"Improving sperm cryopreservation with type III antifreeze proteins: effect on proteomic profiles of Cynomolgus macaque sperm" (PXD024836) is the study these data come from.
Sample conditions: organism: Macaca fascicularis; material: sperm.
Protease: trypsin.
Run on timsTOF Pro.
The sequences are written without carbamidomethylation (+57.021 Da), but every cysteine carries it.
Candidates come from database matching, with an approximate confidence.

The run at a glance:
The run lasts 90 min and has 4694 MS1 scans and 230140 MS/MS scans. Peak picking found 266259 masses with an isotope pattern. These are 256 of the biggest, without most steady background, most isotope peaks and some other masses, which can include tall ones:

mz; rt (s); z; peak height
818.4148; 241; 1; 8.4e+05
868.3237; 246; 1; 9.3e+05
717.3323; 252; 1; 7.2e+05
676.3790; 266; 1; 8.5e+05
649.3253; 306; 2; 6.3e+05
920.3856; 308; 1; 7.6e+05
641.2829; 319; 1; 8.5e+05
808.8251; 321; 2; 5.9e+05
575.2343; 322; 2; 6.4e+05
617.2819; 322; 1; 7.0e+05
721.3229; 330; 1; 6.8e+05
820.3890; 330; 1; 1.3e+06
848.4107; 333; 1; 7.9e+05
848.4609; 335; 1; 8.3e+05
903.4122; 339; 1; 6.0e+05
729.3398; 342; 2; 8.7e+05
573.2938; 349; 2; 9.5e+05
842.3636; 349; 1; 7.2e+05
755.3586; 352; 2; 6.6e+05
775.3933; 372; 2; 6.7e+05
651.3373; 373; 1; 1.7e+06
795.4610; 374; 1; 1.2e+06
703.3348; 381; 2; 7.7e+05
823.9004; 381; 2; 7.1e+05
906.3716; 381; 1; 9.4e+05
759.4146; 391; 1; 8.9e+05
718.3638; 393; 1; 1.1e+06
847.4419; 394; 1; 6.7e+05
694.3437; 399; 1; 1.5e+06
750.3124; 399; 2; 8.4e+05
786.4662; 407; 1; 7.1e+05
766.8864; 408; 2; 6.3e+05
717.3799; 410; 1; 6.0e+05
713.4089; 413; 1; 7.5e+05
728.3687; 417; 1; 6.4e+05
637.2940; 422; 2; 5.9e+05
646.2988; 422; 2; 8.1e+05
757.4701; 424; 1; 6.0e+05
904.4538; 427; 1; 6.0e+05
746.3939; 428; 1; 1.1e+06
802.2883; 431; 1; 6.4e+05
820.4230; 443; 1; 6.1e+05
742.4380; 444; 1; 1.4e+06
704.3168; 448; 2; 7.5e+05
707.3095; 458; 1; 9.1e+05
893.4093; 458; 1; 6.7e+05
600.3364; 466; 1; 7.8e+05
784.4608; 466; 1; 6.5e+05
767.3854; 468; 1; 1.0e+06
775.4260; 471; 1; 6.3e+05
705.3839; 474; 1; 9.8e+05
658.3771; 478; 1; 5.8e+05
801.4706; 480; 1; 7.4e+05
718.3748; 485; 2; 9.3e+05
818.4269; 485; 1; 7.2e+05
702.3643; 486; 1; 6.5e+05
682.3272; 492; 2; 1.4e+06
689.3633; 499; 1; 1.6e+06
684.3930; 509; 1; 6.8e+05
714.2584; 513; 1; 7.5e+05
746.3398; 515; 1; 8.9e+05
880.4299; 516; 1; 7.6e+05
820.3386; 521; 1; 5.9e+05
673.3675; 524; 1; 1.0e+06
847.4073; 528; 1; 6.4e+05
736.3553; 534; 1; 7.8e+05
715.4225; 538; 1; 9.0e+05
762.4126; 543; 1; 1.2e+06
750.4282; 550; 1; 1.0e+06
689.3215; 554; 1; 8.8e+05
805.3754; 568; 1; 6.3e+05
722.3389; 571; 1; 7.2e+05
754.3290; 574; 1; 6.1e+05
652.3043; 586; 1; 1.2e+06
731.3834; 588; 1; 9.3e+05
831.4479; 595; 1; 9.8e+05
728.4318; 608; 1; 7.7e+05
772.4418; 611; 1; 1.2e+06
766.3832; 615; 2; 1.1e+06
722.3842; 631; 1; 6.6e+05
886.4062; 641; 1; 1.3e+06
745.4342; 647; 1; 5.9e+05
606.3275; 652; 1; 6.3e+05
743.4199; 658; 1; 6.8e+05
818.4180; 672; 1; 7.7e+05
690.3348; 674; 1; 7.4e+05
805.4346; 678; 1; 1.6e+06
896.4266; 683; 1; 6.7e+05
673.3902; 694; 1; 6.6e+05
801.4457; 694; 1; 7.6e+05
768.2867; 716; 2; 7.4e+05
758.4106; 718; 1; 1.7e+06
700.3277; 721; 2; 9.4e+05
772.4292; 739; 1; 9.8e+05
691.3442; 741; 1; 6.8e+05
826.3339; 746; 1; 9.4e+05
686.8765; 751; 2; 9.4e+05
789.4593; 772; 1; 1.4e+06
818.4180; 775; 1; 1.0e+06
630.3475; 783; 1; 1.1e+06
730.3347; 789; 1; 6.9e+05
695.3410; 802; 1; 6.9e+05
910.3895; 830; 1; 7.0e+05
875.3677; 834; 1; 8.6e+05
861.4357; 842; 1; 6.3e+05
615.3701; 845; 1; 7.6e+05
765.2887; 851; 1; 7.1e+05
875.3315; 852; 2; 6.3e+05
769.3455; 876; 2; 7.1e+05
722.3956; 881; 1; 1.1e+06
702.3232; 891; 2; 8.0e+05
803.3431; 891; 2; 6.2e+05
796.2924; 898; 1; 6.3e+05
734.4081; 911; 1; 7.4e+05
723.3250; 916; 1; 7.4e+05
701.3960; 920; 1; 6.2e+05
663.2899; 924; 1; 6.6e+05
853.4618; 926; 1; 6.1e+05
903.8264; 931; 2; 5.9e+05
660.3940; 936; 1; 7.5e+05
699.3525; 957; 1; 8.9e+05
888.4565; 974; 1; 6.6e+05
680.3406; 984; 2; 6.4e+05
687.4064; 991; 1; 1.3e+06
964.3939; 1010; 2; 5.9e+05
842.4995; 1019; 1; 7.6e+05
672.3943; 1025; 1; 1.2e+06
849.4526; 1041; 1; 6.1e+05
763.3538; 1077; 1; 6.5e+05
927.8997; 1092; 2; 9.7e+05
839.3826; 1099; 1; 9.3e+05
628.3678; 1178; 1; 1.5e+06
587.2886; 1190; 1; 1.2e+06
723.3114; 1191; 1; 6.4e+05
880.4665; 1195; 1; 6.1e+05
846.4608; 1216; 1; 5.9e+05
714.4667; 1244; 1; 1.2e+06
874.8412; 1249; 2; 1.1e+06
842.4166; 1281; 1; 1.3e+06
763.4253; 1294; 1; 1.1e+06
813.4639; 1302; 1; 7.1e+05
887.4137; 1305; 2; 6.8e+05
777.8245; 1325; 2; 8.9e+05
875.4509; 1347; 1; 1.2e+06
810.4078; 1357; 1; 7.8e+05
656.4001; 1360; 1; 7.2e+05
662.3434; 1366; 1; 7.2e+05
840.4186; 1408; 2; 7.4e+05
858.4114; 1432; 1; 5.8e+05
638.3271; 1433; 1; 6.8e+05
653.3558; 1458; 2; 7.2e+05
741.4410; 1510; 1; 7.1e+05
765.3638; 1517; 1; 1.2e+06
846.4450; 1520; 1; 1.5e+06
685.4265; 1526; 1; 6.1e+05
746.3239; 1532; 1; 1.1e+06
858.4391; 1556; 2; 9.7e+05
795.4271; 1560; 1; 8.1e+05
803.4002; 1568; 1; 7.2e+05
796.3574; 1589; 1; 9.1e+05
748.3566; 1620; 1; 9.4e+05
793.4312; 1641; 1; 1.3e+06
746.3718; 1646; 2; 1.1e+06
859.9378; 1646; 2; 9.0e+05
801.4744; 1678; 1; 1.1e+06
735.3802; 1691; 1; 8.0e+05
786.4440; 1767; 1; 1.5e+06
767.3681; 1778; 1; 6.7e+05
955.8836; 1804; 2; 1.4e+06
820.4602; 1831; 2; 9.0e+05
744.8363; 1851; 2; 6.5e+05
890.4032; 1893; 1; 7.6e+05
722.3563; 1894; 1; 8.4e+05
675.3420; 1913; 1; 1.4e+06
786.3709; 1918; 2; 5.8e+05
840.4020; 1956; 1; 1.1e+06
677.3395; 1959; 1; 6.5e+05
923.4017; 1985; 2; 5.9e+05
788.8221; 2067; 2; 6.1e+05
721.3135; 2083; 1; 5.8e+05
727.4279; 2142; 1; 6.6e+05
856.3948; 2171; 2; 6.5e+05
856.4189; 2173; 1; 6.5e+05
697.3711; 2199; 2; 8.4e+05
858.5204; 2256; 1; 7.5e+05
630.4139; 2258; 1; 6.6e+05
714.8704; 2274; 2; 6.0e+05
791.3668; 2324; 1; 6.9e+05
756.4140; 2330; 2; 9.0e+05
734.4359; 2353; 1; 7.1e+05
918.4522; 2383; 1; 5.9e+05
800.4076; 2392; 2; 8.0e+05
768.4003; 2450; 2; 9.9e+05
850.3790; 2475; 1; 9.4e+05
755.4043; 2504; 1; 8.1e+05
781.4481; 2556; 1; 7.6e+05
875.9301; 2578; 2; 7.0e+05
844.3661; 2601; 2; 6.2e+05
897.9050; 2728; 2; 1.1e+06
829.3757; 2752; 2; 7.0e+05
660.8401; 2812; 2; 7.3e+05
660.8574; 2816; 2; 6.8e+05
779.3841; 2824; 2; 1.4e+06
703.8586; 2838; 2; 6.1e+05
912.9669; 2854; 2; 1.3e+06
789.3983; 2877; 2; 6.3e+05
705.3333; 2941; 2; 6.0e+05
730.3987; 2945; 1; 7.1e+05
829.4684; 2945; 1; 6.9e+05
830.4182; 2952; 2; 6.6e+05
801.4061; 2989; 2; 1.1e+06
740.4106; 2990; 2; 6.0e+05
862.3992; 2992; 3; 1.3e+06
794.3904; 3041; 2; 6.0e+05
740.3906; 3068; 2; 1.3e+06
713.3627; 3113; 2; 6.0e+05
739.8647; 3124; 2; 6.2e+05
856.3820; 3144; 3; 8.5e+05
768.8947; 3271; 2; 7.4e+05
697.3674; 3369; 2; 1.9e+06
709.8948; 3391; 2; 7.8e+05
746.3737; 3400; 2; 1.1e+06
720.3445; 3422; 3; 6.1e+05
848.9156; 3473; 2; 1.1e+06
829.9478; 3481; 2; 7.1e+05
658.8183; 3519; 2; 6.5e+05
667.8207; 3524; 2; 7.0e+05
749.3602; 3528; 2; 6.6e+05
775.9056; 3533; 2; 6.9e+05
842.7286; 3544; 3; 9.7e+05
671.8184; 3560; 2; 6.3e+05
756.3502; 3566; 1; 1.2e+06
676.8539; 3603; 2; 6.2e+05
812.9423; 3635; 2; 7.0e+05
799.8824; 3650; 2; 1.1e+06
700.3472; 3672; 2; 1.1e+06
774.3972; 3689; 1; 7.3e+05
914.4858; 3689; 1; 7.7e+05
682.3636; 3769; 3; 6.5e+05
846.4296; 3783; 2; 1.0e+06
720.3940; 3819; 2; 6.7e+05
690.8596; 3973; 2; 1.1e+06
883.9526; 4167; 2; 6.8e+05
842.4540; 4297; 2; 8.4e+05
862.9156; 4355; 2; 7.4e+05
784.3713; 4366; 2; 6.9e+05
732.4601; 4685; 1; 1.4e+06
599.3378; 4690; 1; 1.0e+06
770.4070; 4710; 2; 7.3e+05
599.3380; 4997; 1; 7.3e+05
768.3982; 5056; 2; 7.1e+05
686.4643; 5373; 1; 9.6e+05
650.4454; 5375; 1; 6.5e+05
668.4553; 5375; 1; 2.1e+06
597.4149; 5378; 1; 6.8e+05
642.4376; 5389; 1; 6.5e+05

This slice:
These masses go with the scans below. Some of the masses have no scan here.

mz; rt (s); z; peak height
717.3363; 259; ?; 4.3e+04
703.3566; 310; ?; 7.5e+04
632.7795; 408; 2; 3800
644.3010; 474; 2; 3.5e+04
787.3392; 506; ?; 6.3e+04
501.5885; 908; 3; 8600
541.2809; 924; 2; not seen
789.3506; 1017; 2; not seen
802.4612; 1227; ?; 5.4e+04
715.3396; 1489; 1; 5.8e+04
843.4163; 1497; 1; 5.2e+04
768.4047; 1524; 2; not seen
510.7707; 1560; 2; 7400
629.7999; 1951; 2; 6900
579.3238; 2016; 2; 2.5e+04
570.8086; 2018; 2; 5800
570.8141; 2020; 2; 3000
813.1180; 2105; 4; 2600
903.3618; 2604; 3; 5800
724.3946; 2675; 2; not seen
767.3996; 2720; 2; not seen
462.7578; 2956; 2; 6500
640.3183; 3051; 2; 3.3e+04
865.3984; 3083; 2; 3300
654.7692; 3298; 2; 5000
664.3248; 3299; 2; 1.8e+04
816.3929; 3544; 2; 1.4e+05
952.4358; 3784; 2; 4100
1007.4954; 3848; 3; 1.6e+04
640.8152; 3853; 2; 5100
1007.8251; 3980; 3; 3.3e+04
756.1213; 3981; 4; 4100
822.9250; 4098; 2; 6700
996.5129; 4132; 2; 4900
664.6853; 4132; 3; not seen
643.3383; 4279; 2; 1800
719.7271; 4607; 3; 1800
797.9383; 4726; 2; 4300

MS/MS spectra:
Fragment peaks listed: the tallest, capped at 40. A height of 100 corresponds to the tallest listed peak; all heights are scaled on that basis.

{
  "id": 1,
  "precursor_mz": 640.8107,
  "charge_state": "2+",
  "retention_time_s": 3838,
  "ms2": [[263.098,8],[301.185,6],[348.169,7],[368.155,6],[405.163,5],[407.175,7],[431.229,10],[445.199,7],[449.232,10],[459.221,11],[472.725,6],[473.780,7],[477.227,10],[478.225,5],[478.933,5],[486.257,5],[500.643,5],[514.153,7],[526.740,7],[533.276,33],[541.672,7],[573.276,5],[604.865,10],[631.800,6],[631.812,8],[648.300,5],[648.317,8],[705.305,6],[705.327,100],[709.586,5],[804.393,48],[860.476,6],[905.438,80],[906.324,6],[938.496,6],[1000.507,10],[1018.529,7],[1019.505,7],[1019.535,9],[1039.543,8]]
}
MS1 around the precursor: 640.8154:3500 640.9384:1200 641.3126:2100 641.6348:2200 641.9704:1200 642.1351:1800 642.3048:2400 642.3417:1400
Leading candidate: N(+0.98)FLTVGDWTAR
Match confidence: good
Explained peaks: 533.28 = y4, 648.32 = y5, 705.33 = y6, 804.39 = y7, 905.44 = y8, 1018.53 = y9, 263.10 = b2, 477.23 = b4, 1000.51 = y9-H2O, 459.22 = b4-H2O, 449.23 = a4, 631.81 = parent-H2O++, 1019.54 = y9 13C

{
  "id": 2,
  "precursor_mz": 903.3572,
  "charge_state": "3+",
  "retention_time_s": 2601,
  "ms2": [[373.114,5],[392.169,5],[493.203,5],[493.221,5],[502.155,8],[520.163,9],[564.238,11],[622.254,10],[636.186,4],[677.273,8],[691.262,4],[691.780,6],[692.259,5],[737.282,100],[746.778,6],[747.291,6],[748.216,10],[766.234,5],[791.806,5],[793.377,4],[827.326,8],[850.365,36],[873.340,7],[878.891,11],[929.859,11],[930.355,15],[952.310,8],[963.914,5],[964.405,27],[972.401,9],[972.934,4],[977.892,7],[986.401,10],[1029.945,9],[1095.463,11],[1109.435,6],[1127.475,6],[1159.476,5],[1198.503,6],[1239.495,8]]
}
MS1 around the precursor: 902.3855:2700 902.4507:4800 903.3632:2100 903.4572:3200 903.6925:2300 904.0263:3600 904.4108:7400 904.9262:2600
Leading candidate: ETCEMDWSDKVEAYNIDETCGR
Match confidence: firm
Explained peaks: 392.17 = y3, 493.22 = y4, 622.25 = y5, 737.28 = y6, 850.37 = y7, 964.41 = y8, 1127.48 = y9, 564.24 = y9++, 1198.50 = y10, 878.89 = y15++, 1159.48 = y19++, 1239.50 = y20++, 520.16 = b4, 766.23 = b6, 952.31 = b7, 691.26 = b11++, 929.86 = b15++, 986.40 = b16++, 373.11 = b3-H2O, 502.16 = b4-H2O, 748.22 = b6-H2O, 746.78 = b12-H2O++, 977.89 = b16-NH3++, 930.36 = b15++ 13C

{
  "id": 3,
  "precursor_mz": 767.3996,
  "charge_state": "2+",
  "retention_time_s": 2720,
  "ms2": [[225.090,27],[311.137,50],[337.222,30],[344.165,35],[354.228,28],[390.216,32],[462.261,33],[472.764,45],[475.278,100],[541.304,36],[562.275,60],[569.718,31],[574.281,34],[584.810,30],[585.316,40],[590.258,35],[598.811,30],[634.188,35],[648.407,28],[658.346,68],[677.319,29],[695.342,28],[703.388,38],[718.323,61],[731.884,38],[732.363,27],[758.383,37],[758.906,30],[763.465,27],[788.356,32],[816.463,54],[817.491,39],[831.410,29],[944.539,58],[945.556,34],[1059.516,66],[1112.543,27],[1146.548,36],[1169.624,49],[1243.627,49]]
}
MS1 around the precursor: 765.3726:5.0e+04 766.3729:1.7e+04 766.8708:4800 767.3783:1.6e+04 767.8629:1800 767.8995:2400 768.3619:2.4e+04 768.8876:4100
Leading candidate: AFFSHQLLDSLQK
Match confidence: firm
Explained peaks: 475.28 = y4, 703.39 = y6, 816.46 = y7, 944.54 = y8, 472.76 = y8++, 541.30 = y9++, 584.81 = y10++, 658.35 = y11++, 731.88 = y12++, 590.26 = b5, 718.32 = b6, 831.41 = b7, 1059.52 = b9, 1146.55 = b10, 562.28 = a5, 758.38 = parent-H2O++, 585.32 = y10++ 13C

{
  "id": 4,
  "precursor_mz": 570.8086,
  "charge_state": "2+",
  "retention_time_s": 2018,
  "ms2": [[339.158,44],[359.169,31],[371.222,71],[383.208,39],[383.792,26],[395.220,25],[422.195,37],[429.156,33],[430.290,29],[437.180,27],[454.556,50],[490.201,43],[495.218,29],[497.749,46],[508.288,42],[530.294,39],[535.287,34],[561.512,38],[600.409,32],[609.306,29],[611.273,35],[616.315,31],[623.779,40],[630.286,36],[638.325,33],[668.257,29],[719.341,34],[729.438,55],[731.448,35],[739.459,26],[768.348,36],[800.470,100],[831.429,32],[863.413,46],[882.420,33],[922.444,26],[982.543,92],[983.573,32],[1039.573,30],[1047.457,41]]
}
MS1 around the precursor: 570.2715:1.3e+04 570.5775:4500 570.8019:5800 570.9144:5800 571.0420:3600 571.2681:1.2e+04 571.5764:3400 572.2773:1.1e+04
Leading candidate: TGQ(-17.03)AAELGGLLK
Match confidence: speculative
Explained peaks: 600.41 = y6, 729.44 = y7, 800.47 = y8, 982.54 = y10, 1039.57 = y11, 768.35 = b9, 863.41 = b10-H2O

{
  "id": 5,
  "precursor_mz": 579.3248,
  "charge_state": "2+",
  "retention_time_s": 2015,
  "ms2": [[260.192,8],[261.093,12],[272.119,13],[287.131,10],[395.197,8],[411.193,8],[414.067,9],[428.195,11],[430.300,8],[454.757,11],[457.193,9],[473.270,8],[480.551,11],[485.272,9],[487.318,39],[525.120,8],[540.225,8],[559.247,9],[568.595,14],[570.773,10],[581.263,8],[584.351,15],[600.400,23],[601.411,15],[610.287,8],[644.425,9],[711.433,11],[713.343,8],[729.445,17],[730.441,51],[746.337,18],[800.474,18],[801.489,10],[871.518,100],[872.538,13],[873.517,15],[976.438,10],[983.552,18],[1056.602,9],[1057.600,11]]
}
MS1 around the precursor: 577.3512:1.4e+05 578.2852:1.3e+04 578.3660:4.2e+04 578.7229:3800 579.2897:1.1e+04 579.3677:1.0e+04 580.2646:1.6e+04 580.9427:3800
Leading candidate: TGQAAELGGLLK
Match confidence: firm
Explained peaks: 260.19 = y2, 430.30 = y4, 487.32 = y5, 600.40 = y6, 729.45 = y7, 800.47 = y8, 871.52 = y9, 1056.60 = y11, 287.13 = b3, 711.43 = y7-H2O, 411.19 = b5-H2O, 540.23 = b6-H2O, 272.12 = int(AAE), 1057.60 = y11 13C

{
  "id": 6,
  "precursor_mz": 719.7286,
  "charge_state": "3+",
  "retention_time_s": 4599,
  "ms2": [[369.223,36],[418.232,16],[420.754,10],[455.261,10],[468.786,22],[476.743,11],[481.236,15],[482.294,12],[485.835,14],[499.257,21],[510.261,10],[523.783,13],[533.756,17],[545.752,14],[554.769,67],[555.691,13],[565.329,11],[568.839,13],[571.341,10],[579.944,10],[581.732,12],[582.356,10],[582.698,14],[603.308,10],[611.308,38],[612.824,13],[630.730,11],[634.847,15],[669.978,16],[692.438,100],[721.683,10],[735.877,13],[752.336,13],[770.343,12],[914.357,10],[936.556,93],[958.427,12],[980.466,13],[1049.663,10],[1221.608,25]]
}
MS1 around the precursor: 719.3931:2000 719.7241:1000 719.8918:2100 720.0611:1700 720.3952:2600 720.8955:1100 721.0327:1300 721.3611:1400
Leading candidate: FPVDHSSPLQLPFPLLPPR
Match confidence: good
Explained peaks: 369.22 = y3, 692.44 = y6, 936.56 = y8, 468.79 = y8++, 1049.66 = y9, 770.34 = b7, 980.47 = b9, 554.77 = b10++, 1221.61 = b11, 611.31 = b11++, 752.34 = b7-H2O, 455.26 = int(LPFP)

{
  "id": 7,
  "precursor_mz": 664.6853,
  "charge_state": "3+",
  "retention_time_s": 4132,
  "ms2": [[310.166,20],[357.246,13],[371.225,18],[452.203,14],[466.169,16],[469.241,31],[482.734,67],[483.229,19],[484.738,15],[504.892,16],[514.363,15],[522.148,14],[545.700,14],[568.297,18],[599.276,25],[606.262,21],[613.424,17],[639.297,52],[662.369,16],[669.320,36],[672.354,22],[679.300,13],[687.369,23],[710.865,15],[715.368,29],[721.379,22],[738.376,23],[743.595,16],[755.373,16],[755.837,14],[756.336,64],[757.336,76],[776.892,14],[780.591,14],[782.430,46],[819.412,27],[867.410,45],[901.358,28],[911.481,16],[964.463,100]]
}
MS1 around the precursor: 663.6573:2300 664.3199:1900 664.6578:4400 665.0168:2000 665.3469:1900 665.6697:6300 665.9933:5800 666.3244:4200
Leading candidate: LTVPAEK(+43.01)FVPEVDTFTR
Match confidence: tentative
Explained peaks: 639.30 = y5, 738.38 = y6, 867.41 = y7, 964.46 = y8, 482.73 = y8++, 782.43 = b7, 911.48 = b8-H2O, 776.89 = b14-NH3++, 715.37 = int(PAEK(+43.01)FV)

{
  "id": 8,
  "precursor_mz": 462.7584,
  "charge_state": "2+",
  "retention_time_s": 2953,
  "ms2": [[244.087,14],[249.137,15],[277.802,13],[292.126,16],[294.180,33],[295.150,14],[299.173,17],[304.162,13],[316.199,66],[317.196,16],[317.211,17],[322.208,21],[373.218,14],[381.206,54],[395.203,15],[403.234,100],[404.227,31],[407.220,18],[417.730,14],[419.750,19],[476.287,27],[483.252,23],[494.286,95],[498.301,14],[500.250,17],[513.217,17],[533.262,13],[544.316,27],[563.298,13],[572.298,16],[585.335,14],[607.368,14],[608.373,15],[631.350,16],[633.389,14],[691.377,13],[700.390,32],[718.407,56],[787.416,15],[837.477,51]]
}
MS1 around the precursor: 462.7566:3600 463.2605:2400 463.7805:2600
Leading candidate: no peptide assigned

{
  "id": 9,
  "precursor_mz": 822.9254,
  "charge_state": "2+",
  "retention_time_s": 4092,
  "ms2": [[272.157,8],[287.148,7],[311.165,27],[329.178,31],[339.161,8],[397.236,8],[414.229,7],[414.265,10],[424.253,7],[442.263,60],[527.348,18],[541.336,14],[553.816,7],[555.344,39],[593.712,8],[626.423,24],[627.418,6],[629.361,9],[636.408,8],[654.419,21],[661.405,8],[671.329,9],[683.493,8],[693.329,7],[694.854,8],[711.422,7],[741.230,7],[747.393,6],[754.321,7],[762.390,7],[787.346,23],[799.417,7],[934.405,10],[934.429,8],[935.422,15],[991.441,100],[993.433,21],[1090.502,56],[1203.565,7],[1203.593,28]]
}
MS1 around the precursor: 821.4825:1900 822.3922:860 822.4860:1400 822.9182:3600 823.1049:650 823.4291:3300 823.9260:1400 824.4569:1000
Leading candidate: GISALIVGFDDDGIPR
Match confidence: good
Explained peaks: 787.35 = y7, 934.43 = y8, 991.44 = y9, 1090.50 = y10, 329.18 = b4, 442.26 = b5, 555.34 = b6, 654.42 = b7, 711.42 = b8, 1203.59 = b12, 311.17 = b4-H2O, 424.25 = b5-H2O, 636.41 = b7-H2O, 414.27 = a5, 527.35 = a6, 626.42 = a7, 272.16 = int(ISA)

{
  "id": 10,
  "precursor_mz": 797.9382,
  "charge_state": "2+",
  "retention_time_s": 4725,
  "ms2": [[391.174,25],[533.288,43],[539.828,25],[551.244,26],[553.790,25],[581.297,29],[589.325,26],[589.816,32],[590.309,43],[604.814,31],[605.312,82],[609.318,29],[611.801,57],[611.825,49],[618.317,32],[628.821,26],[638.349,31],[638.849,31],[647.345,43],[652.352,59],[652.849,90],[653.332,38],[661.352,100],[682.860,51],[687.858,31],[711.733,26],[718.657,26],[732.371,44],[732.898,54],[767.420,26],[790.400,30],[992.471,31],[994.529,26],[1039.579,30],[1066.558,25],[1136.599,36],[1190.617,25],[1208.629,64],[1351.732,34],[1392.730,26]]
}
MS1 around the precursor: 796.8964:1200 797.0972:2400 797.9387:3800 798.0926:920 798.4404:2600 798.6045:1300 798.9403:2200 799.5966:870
Leading candidate: VVEDLPHGFLTLAAL
Match confidence: fair
Explained peaks: 1039.58 = y10, 790.40 = b7, 1208.63 = b11, 604.81 = b11++, 661.35 = b12++, 1392.73 = b13, 1190.62 = b11-H2O, 652.35 = b12-H2O++, 687.86 = b13-H2O++, 653.33 = int(PHGFLT), 652.85 = b12-H2O++ 13C

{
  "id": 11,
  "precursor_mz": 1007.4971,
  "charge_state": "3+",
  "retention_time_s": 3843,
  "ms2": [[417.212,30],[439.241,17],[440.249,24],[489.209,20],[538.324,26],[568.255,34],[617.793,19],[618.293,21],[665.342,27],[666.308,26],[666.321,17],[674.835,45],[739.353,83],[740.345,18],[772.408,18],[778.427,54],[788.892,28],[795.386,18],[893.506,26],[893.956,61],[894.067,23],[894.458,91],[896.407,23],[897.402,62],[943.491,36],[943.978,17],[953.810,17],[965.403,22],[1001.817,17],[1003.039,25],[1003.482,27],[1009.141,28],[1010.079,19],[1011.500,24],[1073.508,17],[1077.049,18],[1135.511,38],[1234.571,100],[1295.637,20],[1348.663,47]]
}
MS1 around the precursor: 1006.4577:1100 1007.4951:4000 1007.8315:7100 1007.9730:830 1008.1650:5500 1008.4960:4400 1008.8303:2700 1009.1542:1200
Leading candidate: YASICQQNGIVPIVEPEILPDGDHDLK
Match confidence: good
Explained peaks: 896.41 = y8, 1348.66 = y12, 674.84 = y12++, 739.35 = y13++, 788.89 = y14++, 893.96 = y16++, 943.49 = y17++, 965.40 = b8, 1135.51 = b10, 1234.57 = b11, 666.32 = y6-H2O, 617.79 = y11-NH3++, 1077.05 = y20-NH3++, 417.21 = b4-H2O, 1001.82 = parent-NH3+++, 489.21 = int(SICQ), 665.34 = int(PIVEPE), 618.29 = y11-NH3++ 13C, 894.46 = y16++ 13C

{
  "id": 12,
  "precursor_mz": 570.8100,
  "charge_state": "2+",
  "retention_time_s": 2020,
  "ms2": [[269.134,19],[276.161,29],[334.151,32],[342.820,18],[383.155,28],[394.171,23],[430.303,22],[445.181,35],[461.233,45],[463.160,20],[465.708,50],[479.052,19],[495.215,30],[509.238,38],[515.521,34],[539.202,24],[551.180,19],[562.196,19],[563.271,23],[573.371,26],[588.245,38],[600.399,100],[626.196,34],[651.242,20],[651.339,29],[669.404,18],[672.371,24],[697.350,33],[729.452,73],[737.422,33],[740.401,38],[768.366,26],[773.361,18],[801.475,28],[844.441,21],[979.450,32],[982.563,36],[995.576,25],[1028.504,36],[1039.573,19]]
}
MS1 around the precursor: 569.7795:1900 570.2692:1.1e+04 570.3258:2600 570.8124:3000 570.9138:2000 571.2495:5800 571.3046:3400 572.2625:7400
Against scan 5, the neutral mass is about 17.03 Da lighter. Shared peaks include that scan's y4, y6 and y7. Shifted by that mass: scan 5's y11 to 1039.57.
Leading candidate: TGQ(-17.03)AAELGGLLK
Match confidence: tentative
Explained peaks: 430.30 = y4, 600.40 = y6, 729.45 = y7, 982.56 = y10, 1039.57 = y11, 768.37 = b9, 394.17 = b5-H2O, 383.16 = int(Q(-17.03)AAE)

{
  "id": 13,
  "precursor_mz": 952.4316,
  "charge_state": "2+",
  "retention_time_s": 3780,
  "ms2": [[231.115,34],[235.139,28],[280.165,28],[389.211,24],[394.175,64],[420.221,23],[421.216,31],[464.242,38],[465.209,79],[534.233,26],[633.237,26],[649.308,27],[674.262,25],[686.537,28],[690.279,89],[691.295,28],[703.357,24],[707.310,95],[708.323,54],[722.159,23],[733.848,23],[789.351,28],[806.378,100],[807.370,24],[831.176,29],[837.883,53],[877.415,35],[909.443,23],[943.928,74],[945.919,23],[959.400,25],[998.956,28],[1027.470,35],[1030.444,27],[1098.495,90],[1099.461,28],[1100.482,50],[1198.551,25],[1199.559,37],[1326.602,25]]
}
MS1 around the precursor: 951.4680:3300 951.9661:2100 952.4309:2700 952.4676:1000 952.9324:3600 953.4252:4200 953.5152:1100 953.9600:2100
Leading candidate: MVYANQVASDMMVSVMK
Match confidence: fair
Explained peaks: 464.24 = y4, 1027.47 = y9, 1098.50 = y10, 231.12 = b2, 394.18 = b3, 465.21 = b4, 707.31 = b6, 806.38 = b7, 877.42 = b8, 807.37 = y7-H2O, 690.28 = b6-NH3, 789.35 = b7-NH3, 943.93 = parent-NH3++

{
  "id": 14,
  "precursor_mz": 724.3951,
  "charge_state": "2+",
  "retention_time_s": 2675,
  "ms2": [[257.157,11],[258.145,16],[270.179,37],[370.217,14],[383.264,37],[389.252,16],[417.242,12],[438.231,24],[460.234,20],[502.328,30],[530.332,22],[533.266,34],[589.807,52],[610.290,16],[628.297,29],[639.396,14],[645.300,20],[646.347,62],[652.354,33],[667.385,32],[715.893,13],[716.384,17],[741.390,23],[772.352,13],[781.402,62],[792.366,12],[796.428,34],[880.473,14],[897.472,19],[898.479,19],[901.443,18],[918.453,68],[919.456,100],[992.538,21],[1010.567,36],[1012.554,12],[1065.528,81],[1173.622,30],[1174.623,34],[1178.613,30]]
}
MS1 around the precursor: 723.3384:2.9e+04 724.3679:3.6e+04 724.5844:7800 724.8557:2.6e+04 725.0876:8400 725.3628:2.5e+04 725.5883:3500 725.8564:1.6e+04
Leading candidate: GVILFHETLYQK
Match confidence: firm
Explained peaks: 438.23 = y3, 652.35 = y5, 781.40 = y6, 918.45 = y7, 1065.53 = y8, 533.27 = y8++, 1178.61 = y9, 589.81 = y9++, 646.35 = y10++, 270.18 = b3, 383.26 = b4, 530.33 = b5, 667.39 = b6, 796.43 = b7, 897.47 = b8, 1010.57 = b9, 1173.62 = b10, 257.16 = y2-H2O, 258.15 = y2-NH3, 901.44 = y7-NH3, 992.54 = b9-H2O, 639.40 = a6, 715.89 = parent-NH3++, 898.48 = b8 13C, 1174.62 = b10 13C

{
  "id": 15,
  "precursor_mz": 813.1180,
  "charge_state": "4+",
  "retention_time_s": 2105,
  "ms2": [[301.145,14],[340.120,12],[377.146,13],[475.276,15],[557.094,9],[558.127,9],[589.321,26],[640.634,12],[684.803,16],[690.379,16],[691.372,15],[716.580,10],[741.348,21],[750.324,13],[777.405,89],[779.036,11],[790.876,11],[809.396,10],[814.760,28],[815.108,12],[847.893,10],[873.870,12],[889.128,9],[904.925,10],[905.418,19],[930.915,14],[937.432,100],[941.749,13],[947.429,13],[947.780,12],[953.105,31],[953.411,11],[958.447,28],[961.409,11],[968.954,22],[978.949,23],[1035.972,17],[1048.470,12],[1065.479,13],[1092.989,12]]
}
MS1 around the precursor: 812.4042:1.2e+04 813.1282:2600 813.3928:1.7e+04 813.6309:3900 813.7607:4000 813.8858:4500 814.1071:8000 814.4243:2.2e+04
Leading candidate: SSAMPQNYQDSLGHEVIVNNQCSTNSLQK
Match confidence: good
Explained peaks: 475.28 = y4, 589.32 = y5, 690.38 = y6, 777.41 = y7, 937.43 = y8, 1065.48 = y9, 958.45 = y25+++, 377.15 = b4, 978.95 = b18++, 1035.97 = b19++, 1092.99 = b20++, 1048.47 = y9-NH3

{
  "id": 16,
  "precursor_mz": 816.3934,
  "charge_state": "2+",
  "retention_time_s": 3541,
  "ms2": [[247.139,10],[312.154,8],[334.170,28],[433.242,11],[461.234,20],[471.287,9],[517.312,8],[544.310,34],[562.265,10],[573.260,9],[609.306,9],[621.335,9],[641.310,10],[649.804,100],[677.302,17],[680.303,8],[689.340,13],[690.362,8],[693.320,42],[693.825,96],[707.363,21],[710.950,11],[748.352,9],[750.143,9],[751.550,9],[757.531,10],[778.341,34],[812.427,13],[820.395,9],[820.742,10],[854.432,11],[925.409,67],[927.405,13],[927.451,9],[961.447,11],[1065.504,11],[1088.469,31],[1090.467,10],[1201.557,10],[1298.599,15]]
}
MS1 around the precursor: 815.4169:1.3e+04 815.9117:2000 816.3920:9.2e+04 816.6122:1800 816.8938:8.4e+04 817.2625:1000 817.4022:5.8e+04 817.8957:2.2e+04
Leading candidate: FVSPLYFTDCNLR
Match confidence: tentative
Runners-up: FVSPIYFTDCNLR (tentative)
The I/L forms fit the peaks equally well.
Explained peaks (top candidate): 562.27 = y4, 677.30 = y5, 778.34 = y6, 925.41 = y7, 1088.47 = y8, 1201.56 = y9, 1298.60 = y10, 649.80 = y10++, 693.32 = y11++, 247.14 = b2, 334.17 = b3, 544.31 = b5, 707.36 = b6, 854.43 = b7, 461.23 = int(SPLY)

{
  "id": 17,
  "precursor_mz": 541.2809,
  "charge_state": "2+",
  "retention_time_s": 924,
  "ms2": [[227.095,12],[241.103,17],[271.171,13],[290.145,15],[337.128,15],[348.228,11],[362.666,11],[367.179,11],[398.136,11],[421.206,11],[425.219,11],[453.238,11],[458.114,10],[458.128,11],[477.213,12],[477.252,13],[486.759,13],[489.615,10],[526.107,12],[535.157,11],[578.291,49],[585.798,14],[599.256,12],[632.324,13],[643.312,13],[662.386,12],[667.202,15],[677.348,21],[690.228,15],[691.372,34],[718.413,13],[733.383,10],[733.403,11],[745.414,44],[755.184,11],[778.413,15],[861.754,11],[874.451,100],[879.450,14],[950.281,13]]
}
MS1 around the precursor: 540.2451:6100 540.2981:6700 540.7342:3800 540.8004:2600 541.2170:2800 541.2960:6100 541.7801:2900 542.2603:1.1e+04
Leading candidate: QPE(-18.01)LQISER
Match confidence: tentative
Explained peaks: 632.32 = y5, 745.41 = y6, 477.25 = y8++, 578.29 = b5, 691.37 = b6, 778.41 = b7

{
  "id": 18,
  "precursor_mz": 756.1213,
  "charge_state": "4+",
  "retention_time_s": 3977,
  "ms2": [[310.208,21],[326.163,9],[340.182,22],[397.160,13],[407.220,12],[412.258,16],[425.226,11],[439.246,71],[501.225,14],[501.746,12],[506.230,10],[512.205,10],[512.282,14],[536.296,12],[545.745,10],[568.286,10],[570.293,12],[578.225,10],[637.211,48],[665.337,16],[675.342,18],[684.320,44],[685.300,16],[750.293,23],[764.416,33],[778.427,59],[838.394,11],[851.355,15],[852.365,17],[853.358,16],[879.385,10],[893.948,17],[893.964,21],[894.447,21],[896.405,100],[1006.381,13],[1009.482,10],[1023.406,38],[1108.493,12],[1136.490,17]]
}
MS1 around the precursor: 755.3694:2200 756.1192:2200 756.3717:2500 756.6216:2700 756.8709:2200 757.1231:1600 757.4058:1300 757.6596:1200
Against scan 11, the neutral mass is about 0.99 Da heavier. Shared peaks include that scan's y8 and y16++. Shifted by that mass: that scan's b10 to 1136.49.
Leading candidate: YASICQQN(+0.98)GIVPIVEPEILPDGDHDLK
Match confidence: fair
Runners-up: YASICQQ(+0.98)NGIVPIVEPEILPDGDHDLK (speculative); YASICQ(+0.98)QNGIVPIVEPEILPDGDHDLK (speculative)
Same sequence; the site is what is uncertain.
Explained peaks (top candidate): 512.28 = y4, 684.32 = y6, 896.41 = y8, 1009.48 = y9, 893.96 = y16++, 851.36 = b7, 1023.41 = b9, 1136.49 = b10, 879.39 = y8-NH3, 1006.38 = b9-NH3, 1108.49 = a10, 310.21 = int(IVP), 340.18 = int(PEI), 637.21 = int(PDGDHD)

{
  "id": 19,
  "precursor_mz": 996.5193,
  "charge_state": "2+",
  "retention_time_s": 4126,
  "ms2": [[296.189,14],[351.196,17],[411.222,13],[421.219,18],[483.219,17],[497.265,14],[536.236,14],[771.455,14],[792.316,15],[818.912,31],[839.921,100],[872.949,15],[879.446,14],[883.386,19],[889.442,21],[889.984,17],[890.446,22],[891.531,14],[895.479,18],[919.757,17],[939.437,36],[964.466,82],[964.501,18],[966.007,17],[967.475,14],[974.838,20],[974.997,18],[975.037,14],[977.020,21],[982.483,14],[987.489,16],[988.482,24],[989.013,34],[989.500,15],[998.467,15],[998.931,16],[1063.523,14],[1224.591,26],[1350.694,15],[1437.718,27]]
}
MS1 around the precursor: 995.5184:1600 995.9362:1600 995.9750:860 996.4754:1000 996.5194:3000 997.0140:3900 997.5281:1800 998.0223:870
Leading candidate: LTVPAEK(+43.01)FVPEVDTFTR
Match confidence: tentative
Explained peaks: 964.47 = y8, 1063.52 = y9, 839.92 = y14++

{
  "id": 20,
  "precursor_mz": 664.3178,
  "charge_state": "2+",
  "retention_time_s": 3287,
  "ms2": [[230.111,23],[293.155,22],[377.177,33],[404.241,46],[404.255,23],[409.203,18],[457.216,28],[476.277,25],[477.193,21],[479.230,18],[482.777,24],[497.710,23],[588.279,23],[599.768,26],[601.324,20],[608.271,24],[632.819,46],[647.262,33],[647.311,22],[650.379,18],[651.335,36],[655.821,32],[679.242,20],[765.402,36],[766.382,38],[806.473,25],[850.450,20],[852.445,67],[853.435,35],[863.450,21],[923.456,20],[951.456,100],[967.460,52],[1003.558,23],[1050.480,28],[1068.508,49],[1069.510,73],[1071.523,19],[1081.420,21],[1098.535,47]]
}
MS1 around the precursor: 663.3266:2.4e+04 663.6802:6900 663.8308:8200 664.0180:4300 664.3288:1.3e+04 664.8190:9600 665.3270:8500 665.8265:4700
Leading candidate: TEHLGLNWFPN
Match confidence: fair
Explained peaks: 230.11 = y2, 377.18 = y3, 651.34 = b6, 951.46 = b8, 1098.54 = b9, 923.46 = a8

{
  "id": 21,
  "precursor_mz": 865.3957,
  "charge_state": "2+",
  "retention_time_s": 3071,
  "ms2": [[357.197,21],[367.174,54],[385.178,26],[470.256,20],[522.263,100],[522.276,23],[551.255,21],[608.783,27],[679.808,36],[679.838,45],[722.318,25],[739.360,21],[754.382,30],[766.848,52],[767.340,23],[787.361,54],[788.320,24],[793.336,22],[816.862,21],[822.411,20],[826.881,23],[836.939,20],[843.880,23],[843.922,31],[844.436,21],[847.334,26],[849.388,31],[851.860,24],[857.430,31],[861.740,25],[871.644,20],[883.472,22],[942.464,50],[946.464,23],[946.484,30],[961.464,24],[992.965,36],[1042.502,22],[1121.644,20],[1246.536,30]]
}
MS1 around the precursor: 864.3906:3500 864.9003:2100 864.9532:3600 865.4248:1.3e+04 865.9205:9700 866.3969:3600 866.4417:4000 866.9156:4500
Leading candidate: PTWVGCSSTSPFTFR
Match confidence: fair
Explained peaks: 754.38 = y6, 942.46 = y8, 1246.54 = y11, 816.86 = y14++, 367.17 = b3-H2O, 357.20 = a3

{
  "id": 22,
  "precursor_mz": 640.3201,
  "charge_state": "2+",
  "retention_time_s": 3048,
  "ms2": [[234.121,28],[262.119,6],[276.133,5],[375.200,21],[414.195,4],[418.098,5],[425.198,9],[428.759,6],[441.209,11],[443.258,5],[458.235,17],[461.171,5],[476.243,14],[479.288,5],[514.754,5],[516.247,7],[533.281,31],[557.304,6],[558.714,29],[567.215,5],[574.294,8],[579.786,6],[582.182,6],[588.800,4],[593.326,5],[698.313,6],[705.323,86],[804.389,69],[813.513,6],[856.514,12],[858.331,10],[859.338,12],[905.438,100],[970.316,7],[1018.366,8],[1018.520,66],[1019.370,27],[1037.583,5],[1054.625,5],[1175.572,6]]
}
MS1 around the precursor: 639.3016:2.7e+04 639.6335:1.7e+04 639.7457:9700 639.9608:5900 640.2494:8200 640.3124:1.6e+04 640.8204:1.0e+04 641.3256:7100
Compared with scan 1, the neutral mass is about 0.98 Da lighter. Shared peaks include scan 1's y4, y6, y7, y8 and y9. Shifted by that mass: that scan's b2 to 262.12, b4 to 476.24.
Leading candidate: NFLTVGDWTAR
Match confidence: firm
Explained peaks: 533.28 = y4, 705.32 = y6, 804.39 = y7, 905.44 = y8, 1018.52 = y9, 262.12 = b2, 375.20 = b3, 476.24 = b4, 516.25 = y4-NH3, 574.29 = y10-H2O++, 458.24 = b4-H2O, 557.30 = b5-H2O, 234.12 = a2

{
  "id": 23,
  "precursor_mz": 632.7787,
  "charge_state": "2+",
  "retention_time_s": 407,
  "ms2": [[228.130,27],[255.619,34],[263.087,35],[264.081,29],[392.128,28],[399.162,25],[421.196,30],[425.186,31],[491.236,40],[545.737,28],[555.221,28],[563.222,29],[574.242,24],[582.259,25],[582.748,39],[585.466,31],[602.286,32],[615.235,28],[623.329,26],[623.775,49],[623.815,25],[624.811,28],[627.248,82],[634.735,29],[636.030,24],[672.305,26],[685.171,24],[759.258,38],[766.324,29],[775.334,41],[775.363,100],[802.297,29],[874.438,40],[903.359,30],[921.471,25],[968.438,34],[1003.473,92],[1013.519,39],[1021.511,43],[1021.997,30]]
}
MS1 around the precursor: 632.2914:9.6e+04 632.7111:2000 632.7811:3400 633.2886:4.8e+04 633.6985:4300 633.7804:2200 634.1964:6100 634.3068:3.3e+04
Leading candidate: TCEVHFENTK
Match confidence: firm
Explained peaks: 491.24 = y4, 775.36 = y6, 874.44 = y7, 1003.47 = y8, 582.26 = y9++, 627.25 = b5, 903.36 = b7, 623.78 = parent-H2O++

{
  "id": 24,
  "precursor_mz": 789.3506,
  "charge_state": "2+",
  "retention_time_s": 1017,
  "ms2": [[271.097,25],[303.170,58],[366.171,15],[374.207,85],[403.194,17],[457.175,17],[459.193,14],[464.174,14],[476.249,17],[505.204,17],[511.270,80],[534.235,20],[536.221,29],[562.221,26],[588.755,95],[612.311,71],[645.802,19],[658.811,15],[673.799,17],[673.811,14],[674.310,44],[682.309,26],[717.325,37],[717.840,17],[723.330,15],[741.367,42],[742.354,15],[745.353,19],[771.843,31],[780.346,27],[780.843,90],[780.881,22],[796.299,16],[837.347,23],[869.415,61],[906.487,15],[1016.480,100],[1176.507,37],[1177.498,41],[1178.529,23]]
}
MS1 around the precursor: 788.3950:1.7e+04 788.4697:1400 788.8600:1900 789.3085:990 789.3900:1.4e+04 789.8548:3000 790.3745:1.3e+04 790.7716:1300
Leading candidate: GSSGLCFQETHAGAR
Match confidence: firm
Explained peaks: 303.17 = y3, 374.21 = y4, 511.27 = y5, 612.31 = y6, 741.37 = y7, 869.42 = y8, 1016.48 = y9, 1176.51 = y10, 588.76 = y10++, 673.81 = y12++, 717.33 = y13++, 562.22 = b6, 837.35 = b8, 271.10 = b4-H2O, 780.35 = parent-H2O++, 780.84 = parent-NH3++

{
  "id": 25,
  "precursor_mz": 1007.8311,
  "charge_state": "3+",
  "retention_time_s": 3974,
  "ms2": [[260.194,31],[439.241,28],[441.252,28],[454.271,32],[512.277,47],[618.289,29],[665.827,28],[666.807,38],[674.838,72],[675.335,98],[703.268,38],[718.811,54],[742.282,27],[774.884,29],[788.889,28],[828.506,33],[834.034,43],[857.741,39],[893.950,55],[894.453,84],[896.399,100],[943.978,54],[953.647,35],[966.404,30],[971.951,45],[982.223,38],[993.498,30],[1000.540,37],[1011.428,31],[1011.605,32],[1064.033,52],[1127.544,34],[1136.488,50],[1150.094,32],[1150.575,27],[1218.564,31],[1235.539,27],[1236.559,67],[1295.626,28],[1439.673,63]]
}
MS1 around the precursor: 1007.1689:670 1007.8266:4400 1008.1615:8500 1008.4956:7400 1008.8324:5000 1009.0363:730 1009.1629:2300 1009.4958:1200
Compared with scan 11, this peptide measures about 1.00 Da heavier. Recurring here: that scan's y8, y12++, y14++ and y16++. Shifted by that mass: scan 11's b8 to 966.40, b10 to 1136.49.
Leading candidate: YASICQQN(+0.98)GIVPIVEPEILPDGDHDLK
Match confidence: fair
Runners-up: YASICQQNGIVPIVEPEILPDGDHDLK at M+1 (speculative)
Explained peaks (top candidate): 260.19 = y2, 512.28 = y4, 896.40 = y8, 674.84 = y12++, 788.89 = y14++, 893.95 = y16++, 1150.09 = y21++, 966.40 = b8, 1136.49 = b10, 1235.54 = b11, 665.83 = y12-H2O++, 1218.56 = b11-NH3, 675.34 = y12++ 13C, 894.45 = y16++ 13C

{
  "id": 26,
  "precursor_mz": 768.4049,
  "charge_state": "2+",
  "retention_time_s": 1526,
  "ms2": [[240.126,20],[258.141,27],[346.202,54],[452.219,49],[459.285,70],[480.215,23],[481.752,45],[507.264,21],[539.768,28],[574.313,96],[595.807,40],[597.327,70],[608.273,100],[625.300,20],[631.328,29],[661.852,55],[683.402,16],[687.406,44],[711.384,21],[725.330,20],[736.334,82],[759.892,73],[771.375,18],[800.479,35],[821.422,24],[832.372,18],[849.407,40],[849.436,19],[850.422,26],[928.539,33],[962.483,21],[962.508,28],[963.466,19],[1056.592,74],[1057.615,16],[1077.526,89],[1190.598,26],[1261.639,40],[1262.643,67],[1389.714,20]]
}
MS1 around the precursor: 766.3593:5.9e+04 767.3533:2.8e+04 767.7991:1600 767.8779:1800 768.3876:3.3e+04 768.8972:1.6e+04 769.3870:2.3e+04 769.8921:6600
Leading candidate: GGVEHQQLLDLAQK
Match confidence: firm
Explained peaks: 346.20 = y3, 459.29 = y4, 574.31 = y5, 687.41 = y6, 800.48 = y7, 928.54 = y8, 1056.59 = y9, 597.33 = y10++, 661.85 = y11++, 711.38 = y12++, 480.22 = b5, 608.27 = b6, 736.33 = b7, 849.41 = b8, 962.51 = b9, 481.75 = b9++, 1077.53 = b10, 1190.60 = b11, 595.81 = b11++, 1261.64 = b12, 631.33 = b12++, 1389.71 = b13, 258.14 = y2-NH3, 832.37 = b8-NH3, 452.22 = a5, 821.42 = a8, 759.89 = parent-NH3++, 507.26 = int(HQQL)

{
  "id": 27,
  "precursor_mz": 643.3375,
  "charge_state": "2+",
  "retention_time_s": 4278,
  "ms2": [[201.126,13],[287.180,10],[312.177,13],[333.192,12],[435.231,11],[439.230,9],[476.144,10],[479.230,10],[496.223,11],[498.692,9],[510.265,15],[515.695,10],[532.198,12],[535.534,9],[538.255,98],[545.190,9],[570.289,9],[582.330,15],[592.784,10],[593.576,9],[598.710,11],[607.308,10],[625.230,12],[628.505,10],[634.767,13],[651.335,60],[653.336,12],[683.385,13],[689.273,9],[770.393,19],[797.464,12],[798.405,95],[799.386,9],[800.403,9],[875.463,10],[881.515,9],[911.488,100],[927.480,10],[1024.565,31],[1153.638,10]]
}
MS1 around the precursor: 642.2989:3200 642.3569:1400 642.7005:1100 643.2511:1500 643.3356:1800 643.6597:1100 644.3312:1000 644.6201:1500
Leading candidate: DLTHAIFILEN
Match confidence: firm
Explained peaks: 538.26 = b5, 651.34 = b6, 798.41 = b7, 911.49 = b8, 1024.57 = b9

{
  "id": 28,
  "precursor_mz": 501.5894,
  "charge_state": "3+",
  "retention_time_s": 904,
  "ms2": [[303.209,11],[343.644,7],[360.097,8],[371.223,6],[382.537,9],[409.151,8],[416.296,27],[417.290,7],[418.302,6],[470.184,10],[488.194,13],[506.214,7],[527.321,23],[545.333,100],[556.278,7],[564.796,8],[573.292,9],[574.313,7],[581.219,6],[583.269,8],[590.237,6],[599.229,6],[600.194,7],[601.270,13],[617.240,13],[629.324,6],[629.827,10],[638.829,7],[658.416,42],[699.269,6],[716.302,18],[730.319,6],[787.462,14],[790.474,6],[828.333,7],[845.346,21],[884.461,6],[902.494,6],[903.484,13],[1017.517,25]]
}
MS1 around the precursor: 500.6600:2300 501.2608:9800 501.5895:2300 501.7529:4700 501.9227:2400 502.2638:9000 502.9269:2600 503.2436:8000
Leading candidate: DLEKDDELELKR
Match confidence: firm
Explained peaks: 303.21 = y2, 416.30 = y3, 545.33 = y4, 658.42 = y5, 787.46 = y6, 902.49 = y7, 1017.52 = y8, 601.27 = b5, 716.30 = b6, 845.35 = b7, 527.32 = y4-H2O, 884.46 = y7-H2O, 564.80 = y9-NH3++, 629.32 = y10-NH3++, 583.27 = b5-H2O, 699.27 = b6-NH3, 828.33 = b7-NH3, 371.22 = int(LEK), 488.19 = int(EKDD)

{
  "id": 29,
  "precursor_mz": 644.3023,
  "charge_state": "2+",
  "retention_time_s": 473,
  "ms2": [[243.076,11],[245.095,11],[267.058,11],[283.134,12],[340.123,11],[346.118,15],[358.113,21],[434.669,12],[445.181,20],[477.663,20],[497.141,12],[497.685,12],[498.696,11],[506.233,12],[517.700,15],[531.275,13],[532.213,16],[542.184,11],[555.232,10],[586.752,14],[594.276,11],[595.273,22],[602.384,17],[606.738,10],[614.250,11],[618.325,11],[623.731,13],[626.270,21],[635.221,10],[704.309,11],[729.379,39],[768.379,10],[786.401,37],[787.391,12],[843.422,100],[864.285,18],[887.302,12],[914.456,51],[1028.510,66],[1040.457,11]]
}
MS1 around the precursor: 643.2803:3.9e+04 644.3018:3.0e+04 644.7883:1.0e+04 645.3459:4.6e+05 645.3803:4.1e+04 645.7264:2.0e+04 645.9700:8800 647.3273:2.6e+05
Leading candidate: VCNAGGPTNLER
Match confidence: good
Explained peaks: 729.38 = y6, 786.40 = y7, 843.42 = y8, 914.46 = y9, 445.18 = b4, 283.13 = int(AGGP)

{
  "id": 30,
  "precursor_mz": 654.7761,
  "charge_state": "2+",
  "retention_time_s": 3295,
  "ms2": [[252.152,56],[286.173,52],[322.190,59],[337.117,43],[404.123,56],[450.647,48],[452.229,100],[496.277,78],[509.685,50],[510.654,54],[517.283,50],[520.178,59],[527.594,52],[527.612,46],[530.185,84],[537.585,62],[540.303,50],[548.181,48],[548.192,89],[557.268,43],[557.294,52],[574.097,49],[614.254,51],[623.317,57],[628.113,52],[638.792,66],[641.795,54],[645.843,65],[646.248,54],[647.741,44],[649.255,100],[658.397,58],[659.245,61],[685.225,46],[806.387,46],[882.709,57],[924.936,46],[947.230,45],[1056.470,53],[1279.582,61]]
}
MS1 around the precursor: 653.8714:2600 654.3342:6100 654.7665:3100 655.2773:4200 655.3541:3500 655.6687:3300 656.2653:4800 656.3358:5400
Leading candidate: (-17.03)-QYDGTFYEFR
Match confidence: tentative
Explained peaks: 322.19 = y2, 548.19 = b5, 530.19 = b5-H2O

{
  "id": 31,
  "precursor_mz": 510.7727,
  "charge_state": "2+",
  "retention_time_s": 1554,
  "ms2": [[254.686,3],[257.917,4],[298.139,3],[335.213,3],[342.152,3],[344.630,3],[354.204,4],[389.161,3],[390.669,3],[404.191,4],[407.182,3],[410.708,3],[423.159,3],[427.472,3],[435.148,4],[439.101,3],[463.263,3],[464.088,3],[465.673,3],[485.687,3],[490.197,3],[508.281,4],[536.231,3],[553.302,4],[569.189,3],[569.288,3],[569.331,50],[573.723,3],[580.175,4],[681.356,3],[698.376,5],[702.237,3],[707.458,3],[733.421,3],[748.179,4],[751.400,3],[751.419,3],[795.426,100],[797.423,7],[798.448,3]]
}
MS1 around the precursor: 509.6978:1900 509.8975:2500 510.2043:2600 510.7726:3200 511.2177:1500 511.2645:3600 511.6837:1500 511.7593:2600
Leading candidate: unknown

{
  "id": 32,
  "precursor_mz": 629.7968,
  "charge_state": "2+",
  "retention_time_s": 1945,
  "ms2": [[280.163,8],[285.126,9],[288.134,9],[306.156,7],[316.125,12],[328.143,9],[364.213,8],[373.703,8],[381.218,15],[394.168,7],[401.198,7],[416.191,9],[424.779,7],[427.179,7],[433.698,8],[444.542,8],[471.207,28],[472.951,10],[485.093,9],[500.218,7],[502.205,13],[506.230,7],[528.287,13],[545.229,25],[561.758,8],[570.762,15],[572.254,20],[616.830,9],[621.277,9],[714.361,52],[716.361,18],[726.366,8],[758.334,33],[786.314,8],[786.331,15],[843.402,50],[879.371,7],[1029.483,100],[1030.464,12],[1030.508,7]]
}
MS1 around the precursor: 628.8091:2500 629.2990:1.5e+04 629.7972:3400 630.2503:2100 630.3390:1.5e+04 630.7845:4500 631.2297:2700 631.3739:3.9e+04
Leading candidate: TQWEWFHPK
Match confidence: firm
Explained peaks: 381.22 = y3, 528.29 = y4, 714.36 = y5, 843.40 = y6, 1029.48 = y7, 416.19 = b3, 545.23 = b4, 506.23 = y7-H2O++, 570.76 = y8-NH3++, 621.28 = parent-NH3++, 316.13 = int(WE), 471.21 = int(WFH), 502.21 = int(WEW)

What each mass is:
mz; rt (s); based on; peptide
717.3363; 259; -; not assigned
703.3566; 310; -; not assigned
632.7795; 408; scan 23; TCEVHFENTK
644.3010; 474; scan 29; VCNAGGPTNLER
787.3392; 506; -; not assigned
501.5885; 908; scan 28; DLEKDDELELKR
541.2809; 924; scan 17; QPE(-18.01)LQISER (only a guess)
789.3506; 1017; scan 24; GSSGLCFQETHAGAR
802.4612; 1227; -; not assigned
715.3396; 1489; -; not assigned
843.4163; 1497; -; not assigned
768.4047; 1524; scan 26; GGVEHQQLLDLAQK
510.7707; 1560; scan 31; not assigned
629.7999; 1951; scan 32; TQWEWFHPK
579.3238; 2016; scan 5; TGQAAELGGLLK
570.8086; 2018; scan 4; TGQ(-17.03)AAELGGLLK (only a guess)
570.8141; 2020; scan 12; TGQ(-17.03)AAELGGLLK (uncertain)
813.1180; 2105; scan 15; SSAMPQNYQDSLGHEVIVNNQCSTNSLQK
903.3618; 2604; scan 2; ETCEMDWSDKVEAYNIDETCGR
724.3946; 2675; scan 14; GVILFHETLYQK
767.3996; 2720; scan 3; AFFSHQLLDSLQK
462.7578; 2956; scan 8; not assigned
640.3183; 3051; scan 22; NFLTVGDWTAR
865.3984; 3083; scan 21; PTWVGCSSTSPFTFR (uncertain)
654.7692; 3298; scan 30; (-17.03)-QYDGTFYEFR (uncertain)
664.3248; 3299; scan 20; TEHLGLNWFPN (uncertain)
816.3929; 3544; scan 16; FVSPLYFTDCNLR (I or L uncertain)
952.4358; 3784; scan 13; MVYANQVASDMMVSVMK (uncertain)
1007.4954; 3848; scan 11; YASICQQNGIVPIVEPEILPDGDHDLK
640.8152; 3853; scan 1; N(+0.98)FLTVGDWTAR
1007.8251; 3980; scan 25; YASICQQN(+0.98)GIVPIVEPEILPDGDHDLK (modification uncertain)
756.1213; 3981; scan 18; YASICQQN(+0.98)GIVPIVEPEILPDGDHDLK (site uncertain)
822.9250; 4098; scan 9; GISALIVGFDDDGIPR
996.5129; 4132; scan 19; LTVPAEK(+43.01)FVPEVDTFTR (only a guess)
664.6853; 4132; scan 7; LTVPAEK(+43.01)FVPEVDTFTR (only a guess)
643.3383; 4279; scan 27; DLTHAIFILEN
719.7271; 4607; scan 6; FPVDHSSPLQLPFPLLPPR
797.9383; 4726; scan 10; VVEDLPHGFLTLAAL (uncertain)